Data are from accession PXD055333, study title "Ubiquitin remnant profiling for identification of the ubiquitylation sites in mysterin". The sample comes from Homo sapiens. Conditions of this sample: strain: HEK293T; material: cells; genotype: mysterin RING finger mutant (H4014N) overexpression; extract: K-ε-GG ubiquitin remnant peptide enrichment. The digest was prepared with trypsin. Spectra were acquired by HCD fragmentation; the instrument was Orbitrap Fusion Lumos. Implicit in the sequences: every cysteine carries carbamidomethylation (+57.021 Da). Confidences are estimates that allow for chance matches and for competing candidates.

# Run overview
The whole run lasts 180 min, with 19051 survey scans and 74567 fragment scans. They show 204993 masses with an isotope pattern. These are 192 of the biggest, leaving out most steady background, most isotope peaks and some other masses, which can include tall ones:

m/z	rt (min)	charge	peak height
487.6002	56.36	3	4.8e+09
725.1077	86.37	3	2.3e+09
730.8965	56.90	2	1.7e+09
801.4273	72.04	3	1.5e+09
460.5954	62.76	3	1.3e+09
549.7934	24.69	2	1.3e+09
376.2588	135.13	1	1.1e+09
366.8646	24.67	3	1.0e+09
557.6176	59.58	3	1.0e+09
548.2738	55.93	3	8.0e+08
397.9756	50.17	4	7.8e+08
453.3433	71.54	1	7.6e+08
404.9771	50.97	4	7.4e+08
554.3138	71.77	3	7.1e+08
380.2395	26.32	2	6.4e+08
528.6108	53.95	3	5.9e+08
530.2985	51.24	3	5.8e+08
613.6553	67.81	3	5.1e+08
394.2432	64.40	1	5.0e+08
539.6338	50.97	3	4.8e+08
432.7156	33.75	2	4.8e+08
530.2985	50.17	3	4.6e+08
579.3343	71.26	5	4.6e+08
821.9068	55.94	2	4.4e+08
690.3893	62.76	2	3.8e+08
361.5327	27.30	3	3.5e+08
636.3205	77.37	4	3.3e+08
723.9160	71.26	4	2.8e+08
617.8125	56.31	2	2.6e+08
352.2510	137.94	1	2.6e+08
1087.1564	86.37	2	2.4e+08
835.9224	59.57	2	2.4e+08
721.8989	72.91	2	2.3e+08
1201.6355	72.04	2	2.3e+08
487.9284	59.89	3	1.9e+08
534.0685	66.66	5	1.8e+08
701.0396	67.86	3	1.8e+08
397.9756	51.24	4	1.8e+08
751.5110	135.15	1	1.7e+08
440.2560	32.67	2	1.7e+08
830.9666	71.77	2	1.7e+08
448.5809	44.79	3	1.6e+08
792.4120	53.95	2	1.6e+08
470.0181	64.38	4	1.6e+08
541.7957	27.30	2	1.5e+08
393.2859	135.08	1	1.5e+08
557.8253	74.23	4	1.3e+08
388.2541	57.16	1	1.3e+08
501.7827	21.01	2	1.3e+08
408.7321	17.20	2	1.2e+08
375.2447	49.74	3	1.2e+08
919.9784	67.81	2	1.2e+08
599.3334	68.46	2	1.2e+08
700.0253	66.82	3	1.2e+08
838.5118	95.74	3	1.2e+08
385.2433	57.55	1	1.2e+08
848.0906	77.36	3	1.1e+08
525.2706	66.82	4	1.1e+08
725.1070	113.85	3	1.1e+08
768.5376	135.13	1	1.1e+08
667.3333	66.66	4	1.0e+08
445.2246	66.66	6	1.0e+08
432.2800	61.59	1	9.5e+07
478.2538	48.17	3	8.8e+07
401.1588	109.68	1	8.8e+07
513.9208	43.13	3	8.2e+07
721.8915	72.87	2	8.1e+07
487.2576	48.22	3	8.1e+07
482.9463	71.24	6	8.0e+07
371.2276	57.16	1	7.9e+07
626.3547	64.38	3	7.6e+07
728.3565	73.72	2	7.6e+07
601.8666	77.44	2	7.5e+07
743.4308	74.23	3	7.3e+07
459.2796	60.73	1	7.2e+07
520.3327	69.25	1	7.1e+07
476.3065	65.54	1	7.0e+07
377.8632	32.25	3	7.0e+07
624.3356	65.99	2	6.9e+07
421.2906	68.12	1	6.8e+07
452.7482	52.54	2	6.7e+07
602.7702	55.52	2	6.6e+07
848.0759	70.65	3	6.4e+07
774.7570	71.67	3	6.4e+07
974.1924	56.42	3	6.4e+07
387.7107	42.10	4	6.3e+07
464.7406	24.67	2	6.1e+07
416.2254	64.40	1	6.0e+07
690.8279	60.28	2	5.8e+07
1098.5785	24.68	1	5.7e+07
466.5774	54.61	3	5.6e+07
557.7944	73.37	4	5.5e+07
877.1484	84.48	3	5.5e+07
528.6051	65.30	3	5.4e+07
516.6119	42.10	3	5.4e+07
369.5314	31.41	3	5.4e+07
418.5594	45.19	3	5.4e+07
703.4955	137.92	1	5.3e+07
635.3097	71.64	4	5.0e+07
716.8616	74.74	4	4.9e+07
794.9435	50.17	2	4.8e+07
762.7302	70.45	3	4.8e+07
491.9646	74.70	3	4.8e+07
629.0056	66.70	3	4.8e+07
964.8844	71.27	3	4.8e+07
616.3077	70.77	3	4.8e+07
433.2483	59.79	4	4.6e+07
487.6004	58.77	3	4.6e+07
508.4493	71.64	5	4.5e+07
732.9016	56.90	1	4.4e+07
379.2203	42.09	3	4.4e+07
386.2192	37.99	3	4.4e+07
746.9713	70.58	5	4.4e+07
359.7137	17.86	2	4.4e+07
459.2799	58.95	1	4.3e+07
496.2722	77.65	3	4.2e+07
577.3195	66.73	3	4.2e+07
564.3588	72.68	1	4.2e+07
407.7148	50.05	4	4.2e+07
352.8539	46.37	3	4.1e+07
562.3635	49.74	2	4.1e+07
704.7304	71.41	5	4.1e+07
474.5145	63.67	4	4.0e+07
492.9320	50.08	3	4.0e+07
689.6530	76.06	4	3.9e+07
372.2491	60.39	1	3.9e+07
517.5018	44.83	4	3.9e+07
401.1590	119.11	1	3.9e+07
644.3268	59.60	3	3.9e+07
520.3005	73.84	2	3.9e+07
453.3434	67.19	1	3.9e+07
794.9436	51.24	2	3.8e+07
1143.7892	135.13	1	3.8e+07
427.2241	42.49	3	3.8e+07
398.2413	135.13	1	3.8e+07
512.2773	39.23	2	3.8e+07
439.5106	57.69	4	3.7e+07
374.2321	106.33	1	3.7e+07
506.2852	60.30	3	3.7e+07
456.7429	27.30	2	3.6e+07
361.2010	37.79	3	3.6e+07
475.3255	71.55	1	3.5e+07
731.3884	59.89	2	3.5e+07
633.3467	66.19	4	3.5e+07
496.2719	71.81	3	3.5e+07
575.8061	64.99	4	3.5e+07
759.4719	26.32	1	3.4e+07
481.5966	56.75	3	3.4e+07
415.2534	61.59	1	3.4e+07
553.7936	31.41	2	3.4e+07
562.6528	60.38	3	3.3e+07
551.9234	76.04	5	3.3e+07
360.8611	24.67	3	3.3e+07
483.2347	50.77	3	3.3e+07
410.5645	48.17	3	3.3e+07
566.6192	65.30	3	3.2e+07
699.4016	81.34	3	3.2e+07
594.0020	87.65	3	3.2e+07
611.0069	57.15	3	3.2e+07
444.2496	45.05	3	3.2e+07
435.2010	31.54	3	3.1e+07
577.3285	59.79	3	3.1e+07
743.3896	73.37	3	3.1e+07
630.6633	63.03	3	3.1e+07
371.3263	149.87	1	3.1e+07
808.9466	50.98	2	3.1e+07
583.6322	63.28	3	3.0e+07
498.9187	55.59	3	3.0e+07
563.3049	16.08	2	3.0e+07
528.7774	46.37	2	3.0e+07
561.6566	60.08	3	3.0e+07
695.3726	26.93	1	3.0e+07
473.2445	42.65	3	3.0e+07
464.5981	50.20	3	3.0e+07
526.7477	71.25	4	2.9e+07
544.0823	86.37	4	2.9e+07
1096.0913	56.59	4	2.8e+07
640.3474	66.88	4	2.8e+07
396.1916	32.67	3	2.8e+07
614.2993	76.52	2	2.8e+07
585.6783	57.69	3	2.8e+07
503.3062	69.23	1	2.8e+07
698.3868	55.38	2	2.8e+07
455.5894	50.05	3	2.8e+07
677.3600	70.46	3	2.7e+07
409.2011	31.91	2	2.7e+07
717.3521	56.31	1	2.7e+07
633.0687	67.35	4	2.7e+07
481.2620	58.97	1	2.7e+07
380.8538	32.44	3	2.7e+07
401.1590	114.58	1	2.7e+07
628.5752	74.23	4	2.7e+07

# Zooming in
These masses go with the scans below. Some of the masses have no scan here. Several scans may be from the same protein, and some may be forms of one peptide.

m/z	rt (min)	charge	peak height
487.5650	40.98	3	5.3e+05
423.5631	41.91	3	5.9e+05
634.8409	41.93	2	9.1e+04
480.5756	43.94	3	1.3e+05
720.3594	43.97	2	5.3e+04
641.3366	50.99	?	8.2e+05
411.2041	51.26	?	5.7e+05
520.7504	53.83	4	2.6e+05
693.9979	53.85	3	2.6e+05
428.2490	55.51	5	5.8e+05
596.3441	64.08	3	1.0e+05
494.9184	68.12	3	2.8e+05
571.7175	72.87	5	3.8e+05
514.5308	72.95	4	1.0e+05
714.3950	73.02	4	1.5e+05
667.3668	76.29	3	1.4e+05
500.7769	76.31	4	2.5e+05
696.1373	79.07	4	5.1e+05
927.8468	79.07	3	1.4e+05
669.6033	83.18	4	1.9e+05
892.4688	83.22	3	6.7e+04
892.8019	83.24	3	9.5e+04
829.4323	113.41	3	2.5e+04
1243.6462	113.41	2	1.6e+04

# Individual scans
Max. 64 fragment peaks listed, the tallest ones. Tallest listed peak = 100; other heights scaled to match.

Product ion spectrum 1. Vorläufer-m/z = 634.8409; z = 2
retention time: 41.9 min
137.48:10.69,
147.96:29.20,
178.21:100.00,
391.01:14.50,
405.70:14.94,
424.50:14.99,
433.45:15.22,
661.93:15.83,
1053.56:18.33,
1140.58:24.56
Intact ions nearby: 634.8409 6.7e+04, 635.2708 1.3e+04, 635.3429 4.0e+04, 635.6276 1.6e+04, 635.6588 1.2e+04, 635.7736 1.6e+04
ID: KSDFFINK[GG]R [probable]
Annotation: 1053.56: y7 | 1140.58: y8

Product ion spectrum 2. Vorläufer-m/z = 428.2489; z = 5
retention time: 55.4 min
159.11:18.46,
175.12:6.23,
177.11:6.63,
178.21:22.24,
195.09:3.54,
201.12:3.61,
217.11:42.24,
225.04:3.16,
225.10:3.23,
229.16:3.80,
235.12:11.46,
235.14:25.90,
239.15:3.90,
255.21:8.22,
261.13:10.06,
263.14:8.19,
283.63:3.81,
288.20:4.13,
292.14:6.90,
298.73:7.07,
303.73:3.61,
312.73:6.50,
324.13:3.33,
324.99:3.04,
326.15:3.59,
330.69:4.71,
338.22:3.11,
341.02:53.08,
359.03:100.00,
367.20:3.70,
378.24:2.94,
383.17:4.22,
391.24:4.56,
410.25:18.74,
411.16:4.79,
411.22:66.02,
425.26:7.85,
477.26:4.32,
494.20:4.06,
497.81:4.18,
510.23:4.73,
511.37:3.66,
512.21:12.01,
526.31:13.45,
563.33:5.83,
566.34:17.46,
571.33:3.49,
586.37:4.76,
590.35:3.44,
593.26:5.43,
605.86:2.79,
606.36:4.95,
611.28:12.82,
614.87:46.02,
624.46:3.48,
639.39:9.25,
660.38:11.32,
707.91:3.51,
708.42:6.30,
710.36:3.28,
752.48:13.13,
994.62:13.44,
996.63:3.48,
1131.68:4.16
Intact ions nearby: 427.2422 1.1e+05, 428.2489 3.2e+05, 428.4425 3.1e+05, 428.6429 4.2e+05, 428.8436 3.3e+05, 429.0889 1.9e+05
ID: IFITDVDNKK[GG]PILTIHR [uncertain]; or IFITDVDNK[GG]KPILTIHR [outside chance]
Annotation, assuming the first: 175.12: y1 | 425.26: y3 | 526.31: y4 | 639.39: y5 | 752.48: y6

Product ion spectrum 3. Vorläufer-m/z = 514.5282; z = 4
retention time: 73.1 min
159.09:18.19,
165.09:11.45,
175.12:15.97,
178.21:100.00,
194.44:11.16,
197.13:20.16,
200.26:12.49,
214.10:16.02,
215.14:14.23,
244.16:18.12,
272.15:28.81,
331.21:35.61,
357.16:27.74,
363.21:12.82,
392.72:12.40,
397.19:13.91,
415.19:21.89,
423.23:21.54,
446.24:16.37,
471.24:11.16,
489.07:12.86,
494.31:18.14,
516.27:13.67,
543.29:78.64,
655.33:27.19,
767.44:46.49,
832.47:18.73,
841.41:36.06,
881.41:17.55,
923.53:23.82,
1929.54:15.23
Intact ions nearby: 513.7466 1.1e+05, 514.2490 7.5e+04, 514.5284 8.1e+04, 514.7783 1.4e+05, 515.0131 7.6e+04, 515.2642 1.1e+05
ID: KKPSLDDLK[GG]ELMPDVGR [uncertain]; or K[GG]KPSLDDLKELMPDVGR [outside chance]; or KK[GG]PSLDDLKELMPDVGR [outside chance]
Annotation, assuming the first: 175.12: y1 | 331.21: y3 | 446.24: y4 | 543.29: y5 | 272.15: y5++

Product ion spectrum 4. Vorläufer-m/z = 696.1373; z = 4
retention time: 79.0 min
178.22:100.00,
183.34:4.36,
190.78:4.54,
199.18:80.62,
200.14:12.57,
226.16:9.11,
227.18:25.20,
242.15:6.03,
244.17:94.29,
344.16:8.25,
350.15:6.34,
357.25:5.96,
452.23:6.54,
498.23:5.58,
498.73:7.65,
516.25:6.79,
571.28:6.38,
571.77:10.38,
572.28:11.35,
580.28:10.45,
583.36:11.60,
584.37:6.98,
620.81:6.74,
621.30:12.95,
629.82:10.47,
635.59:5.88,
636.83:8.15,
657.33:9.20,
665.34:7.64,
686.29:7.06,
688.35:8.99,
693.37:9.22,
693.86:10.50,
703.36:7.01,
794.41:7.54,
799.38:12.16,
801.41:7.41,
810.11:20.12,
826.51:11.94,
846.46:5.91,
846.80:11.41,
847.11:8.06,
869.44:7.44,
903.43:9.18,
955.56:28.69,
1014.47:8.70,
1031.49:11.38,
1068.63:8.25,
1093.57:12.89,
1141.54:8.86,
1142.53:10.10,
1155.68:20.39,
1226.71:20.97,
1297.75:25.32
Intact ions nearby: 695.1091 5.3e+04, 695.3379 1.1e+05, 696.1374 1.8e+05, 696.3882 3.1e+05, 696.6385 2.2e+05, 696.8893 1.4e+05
ID: LIQPDHPQISQQVAASLEK[GG]NLIPK [probable]
Annotation: 244.17: y2 | 357.25: y3 | 584.37: y5 | 826.51: y6 | 955.56: y7 | 1155.68: y9 | 1226.71: y10 | 1297.75: y11 | 227.18: b2 | 693.37: b12++ | 846.80: b22+++ | 226.16: y2-H2O | 199.18: a2 | 242.15: IQ internal | 344.16: SQQ internal | 350.15: PDH internal | 583.36: K[GG]NLI internal | 693.86: b12++ isotope

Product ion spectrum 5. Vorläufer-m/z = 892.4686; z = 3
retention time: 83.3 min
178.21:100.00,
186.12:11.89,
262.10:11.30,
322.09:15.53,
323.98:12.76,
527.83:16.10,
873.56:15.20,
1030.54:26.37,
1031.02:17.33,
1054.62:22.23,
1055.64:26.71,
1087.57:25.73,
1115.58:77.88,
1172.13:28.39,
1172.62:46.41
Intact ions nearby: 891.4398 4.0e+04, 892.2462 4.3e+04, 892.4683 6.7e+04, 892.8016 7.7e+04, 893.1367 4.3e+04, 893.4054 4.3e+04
ID: FGQLGLNDENDRYVPNLLK[GG]SLR [uncertain]
Annotation: 1054.62: y8 | 527.83: y8++ | 1030.54: y16++ | 1115.58: y18++ | 1172.13: y19++

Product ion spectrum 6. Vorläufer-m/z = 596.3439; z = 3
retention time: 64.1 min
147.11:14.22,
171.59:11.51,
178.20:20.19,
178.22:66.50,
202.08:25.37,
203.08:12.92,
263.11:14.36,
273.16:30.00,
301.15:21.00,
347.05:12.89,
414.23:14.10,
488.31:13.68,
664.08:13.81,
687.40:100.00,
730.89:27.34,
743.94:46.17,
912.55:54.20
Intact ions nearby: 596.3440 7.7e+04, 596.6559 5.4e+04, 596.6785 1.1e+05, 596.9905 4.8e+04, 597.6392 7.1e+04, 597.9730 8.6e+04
ID: no confident match

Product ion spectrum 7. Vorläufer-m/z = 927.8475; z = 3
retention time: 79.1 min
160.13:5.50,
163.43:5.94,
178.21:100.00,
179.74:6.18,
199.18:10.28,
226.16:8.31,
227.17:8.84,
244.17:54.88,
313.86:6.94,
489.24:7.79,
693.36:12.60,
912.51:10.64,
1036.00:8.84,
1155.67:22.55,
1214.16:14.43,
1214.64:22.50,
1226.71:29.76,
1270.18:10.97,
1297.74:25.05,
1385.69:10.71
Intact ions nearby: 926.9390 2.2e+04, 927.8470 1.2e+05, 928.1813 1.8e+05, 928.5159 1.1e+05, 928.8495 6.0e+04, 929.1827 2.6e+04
Same neutral mass as scan 4, at another charge and at about the same time. Shared peaks include scan 4's b2, b12++, y2, y9, y10 and y11.
ID: LIQPDHPQISQQVAASLEK[GG]NLIPK [probable]
Annotation: 244.17: y2 | 1155.67: y9 | 1226.71: y10 | 1297.74: y11 | 1214.16: y21++ | 227.17: b2 | 693.36: b12++ | 199.18: a2

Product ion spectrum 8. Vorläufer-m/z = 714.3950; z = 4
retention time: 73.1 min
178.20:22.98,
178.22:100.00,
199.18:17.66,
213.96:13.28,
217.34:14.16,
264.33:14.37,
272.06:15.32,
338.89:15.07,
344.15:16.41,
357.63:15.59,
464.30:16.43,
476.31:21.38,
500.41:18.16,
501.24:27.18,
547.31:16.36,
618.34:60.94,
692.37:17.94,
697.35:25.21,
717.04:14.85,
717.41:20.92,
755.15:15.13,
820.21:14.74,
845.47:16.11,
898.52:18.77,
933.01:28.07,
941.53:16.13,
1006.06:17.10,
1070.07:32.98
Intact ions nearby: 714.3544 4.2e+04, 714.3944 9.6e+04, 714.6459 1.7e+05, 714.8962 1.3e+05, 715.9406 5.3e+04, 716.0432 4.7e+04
ID: LLFHK[GG]LIQPDHPQISQQVAASLEK [uncertain]
Annotation: 547.31: y5 | 618.34: y6 | 717.41: y7 | 845.47: y8 | 941.53: b15++ | 933.01: b15-NH3++ | 199.18: a2 | 344.15: SQQ internal

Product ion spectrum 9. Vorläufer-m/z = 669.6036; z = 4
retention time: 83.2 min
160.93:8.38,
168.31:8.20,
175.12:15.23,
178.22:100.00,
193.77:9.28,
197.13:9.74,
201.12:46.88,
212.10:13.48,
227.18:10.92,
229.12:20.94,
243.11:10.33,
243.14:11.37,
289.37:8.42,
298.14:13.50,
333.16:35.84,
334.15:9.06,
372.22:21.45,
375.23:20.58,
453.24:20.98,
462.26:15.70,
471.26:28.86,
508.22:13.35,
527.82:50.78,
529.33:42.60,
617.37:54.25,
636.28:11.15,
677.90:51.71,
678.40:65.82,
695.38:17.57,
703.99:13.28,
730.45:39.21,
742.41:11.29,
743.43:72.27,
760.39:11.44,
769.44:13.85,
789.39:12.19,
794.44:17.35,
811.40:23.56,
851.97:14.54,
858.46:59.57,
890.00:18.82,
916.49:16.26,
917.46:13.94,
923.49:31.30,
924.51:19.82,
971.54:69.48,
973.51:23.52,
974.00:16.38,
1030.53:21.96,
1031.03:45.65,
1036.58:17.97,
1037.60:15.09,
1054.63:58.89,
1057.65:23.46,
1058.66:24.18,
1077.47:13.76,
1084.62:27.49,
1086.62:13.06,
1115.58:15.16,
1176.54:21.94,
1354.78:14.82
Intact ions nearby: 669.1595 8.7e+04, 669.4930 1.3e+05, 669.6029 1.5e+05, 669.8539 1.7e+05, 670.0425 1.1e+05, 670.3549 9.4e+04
ID: FGQLGLNDENDRYVPNLLK[GG]SLR [probable]
Annotation: 175.12: y1 | 375.23: y3 | 617.37: y4 | 730.45: y5 | 1054.63: y8 | 527.82: y8++ | 973.51: y15++ | 1030.53: y16++ | 1115.58: y18++ | 333.16: b3 | 1037.60: y8-NH3 | 1031.03: y16++ isotope

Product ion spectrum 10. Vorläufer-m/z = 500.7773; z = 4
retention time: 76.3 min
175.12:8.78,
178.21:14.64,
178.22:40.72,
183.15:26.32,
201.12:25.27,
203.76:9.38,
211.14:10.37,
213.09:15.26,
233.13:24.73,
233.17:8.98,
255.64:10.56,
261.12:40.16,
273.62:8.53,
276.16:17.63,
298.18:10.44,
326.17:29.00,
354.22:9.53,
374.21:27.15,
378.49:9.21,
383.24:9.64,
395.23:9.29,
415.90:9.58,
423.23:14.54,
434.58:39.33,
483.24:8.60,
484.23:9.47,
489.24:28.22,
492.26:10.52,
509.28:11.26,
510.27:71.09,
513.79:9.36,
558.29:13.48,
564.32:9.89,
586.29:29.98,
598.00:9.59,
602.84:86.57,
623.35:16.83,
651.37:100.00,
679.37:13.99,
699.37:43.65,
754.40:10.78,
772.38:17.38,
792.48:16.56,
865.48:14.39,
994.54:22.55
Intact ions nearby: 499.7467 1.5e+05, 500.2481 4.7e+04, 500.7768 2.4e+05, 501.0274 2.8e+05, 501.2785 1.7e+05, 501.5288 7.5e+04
ID: DPIPYLPPLEK[GG]LPHEK [secure]
Annotation: 276.16: y2 | 510.27: y4 | 255.64: y4++ | 623.35: y5 | 865.48: y6 | 994.54: y7 | 602.84: y9++ | 651.37: y10++ | 434.58: y10+++ | 213.09: b2 | 326.17: b3 | 423.23: b4 | 586.29: b5 | 699.37: b6 | 492.26: y4-H2O | 298.18: a3 | 395.23: a4 | 558.29: a5 | 183.15: PI-CO internal | 211.14: PI internal | 233.13: PY-CO internal | 261.12: PY internal | 374.21: IPY internal | 679.37: PPLEK[GG] internal

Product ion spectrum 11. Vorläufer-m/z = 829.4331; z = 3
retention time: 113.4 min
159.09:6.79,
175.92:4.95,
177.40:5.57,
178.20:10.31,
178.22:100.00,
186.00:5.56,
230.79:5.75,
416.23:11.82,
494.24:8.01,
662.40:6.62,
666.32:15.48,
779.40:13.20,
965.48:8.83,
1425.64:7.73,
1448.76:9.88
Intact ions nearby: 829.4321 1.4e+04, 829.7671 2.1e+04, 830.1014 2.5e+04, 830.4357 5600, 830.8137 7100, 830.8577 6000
ID: [Gln->pyro-Glu]-QIWTVNEALIQK[GG]WLSYPSGR [probable]
Annotation: 416.23: y4 | 666.32: y6 | 779.40: y7 | 965.48: y8 | 1448.76: y11 | 494.24: b4-H2O | 159.09: imm W

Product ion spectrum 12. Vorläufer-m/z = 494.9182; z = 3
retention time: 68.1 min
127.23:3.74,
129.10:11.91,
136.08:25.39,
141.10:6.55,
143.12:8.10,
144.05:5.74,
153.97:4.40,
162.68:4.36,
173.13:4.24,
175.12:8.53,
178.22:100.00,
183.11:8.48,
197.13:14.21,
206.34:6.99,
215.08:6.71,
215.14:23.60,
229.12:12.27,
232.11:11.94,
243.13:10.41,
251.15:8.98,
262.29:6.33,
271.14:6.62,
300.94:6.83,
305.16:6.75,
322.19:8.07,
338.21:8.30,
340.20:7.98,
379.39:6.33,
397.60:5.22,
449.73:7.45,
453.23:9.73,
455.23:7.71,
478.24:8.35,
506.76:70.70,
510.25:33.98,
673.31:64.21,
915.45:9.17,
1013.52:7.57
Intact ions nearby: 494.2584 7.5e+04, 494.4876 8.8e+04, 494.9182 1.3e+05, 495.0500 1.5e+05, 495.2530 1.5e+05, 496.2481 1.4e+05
ID: ELLDPK[GG]YGMFR [secure]
Annotation: 175.12: y1 | 322.19: y2 | 453.23: y3 | 510.25: y4 | 673.31: y5 | 915.45: y6 | 506.76: y7++ | 243.13: b2 | 305.16: y2-NH3 | 338.21: b3-H2O | 215.14: a2 | 229.12: LD internal | 340.20: PK[GG] internal | 455.23: DPK[GG] internal | 136.08: imm Y

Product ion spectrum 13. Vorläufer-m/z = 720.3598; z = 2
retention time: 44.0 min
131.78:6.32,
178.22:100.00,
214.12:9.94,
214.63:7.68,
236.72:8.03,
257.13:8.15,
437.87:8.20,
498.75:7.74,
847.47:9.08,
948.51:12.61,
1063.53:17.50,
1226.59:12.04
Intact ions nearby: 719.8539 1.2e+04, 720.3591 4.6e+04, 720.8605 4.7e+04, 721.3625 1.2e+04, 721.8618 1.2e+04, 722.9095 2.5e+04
ID: VNYDTTESK[GG]LR [probable]
Annotation: 847.47: y6 | 948.51: y7 | 1063.53: y8 | 1226.59: y9 | 214.12: b2

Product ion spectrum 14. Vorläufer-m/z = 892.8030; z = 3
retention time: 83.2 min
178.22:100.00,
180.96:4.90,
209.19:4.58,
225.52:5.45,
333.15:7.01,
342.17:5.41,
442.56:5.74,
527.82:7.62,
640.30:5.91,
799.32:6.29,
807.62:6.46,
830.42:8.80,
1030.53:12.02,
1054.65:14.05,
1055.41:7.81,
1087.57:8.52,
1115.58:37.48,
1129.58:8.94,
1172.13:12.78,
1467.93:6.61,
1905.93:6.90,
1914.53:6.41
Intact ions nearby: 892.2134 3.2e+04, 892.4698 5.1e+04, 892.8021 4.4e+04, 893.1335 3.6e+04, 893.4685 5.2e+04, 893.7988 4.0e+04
ID: FGQLGLNDENDRYVPNLLK[GG]SLR at M+1 [uncertain]
Annotation: 1054.65: y8 | 527.82: y8++ | 1030.53: y16++ | 1115.58: y18++ | 1172.13: y19++ | 333.15: b3

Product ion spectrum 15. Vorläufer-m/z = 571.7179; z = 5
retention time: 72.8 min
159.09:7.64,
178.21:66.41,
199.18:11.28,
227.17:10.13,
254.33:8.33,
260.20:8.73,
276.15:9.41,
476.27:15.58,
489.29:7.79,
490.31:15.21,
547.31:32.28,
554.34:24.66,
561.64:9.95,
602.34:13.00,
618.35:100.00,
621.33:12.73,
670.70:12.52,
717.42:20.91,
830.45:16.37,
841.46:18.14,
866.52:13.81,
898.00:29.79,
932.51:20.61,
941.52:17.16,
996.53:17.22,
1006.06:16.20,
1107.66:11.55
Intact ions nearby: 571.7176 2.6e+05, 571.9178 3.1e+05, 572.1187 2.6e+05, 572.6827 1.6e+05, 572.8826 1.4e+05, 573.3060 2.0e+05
ID: LLFHK[GG]LIQPDHPQISQQVAASLEK [secure]
Annotation: 276.15: y2 | 476.27: y4 | 547.31: y5 | 618.35: y6 | 717.42: y7 | 227.17: b2 | 866.52: b6 | 490.31: b7++ | 1107.66: b8 | 554.34: b8++ | 841.46: b13++ | 898.00: b14++ | 941.52: b15++ | 670.70: b16+++ | 932.51: b15-H2O++ | 996.53: b16-H2O++ | 199.18: a2

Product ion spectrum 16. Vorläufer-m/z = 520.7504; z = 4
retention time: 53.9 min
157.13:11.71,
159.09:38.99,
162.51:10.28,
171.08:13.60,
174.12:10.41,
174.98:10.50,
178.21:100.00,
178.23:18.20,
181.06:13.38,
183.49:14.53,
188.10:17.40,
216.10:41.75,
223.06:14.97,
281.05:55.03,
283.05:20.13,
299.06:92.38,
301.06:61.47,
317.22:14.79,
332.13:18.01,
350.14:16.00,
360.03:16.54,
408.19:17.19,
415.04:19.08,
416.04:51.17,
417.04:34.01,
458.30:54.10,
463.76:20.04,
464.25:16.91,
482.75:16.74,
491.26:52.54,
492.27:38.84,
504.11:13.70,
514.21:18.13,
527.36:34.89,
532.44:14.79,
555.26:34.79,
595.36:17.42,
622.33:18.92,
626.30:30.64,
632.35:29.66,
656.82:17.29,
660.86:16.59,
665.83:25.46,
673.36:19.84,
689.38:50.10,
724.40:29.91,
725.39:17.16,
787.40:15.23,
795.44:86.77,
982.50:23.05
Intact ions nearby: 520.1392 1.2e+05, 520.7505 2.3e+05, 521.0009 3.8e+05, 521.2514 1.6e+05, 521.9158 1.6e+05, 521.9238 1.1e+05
ID: NTEYK[GG]GEYWAEHPTIK [probable]
Annotation: 458.30: y4 | 595.36: y5 | 724.40: y6 | 795.44: y7 | 491.26: y8++ | 665.83: y11++ | 216.10: b2 | 482.75: y8-NH3++ | 656.82: y11-H2O++ | 188.10: a2 | 159.09: imm W

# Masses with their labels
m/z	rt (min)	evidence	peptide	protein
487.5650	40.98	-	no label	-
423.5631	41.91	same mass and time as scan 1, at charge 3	KSDFFINK[GG]R	HERC4
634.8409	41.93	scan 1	KSDFFINK[GG]R	HERC4
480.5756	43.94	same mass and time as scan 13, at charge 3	VNYDTTESK[GG]LR	SNRNP70
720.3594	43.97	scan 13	VNYDTTESK[GG]LR	SNRNP70
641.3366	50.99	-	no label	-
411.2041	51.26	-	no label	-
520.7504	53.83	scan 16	NTEYK[GG]GEYWAEHPTIK	HERC4
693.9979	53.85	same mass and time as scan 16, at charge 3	NTEYK[GG]GEYWAEHPTIK	HERC4
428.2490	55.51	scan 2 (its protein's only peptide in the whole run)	IFITDVDNKK[GG]PILTIHR (site uncertain)	FREM3 (rests on one peptide)
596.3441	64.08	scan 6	no label	-
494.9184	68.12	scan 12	ELLDPK[GG]YGMFR	HERC4
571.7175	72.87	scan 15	LLFHK[GG]LIQPDHPQISQQVAASLEK	HERC4
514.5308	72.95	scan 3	KKPSLDDLK[GG]ELMPDVGR (site uncertain)	HERC4
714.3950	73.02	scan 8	LLFHK[GG]LIQPDHPQISQQVAASLEK (uncertain)	HERC4, if the peptide is right
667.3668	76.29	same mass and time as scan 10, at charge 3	DPIPYLPPLEK[GG]LPHEK	SNRNP70
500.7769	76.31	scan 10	DPIPYLPPLEK[GG]LPHEK	SNRNP70
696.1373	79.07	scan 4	LIQPDHPQISQQVAASLEK[GG]NLIPK	HERC4
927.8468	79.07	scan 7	LIQPDHPQISQQVAASLEK[GG]NLIPK	HERC4
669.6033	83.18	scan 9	FGQLGLNDENDRYVPNLLK[GG]SLR	HERC4
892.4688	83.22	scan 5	FGQLGLNDENDRYVPNLLK[GG]SLR (uncertain)	HERC4, if the peptide is right
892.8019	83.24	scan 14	FGQLGLNDENDRYVPNLLK[GG]SLR at M+1 (uncertain)	HERC4, if the peptide is right
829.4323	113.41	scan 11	[Gln->pyro-Glu]-QIWTVNEALIQK[GG]WLSYPSGR	HERC4
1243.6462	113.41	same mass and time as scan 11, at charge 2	[Gln->pyro-Glu]-QIWTVNEALIQK[GG]WLSYPSGR	HERC4

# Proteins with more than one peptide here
- Scans 1, 3, 4, 7, 9, 11, 12, 15 and 16: 8 peptides of Probable E3 ubiquitin-protein ligase HERC4 (HERC4, Q5GLZ8). These scans cover residues 27-35, 219-240, 398-417, 465-493, 764-774, 827-843 and 955-970 of its 1057 residues. Scans 5, 8 and 14 may belong here too.
- Scans 10 and 13: 2 peptides of U1 small nuclear ribonucleoprotein 70 kDa (SNRNP70, P08621). These scans cover residues 17-32 and 110-120 of its 437 residues.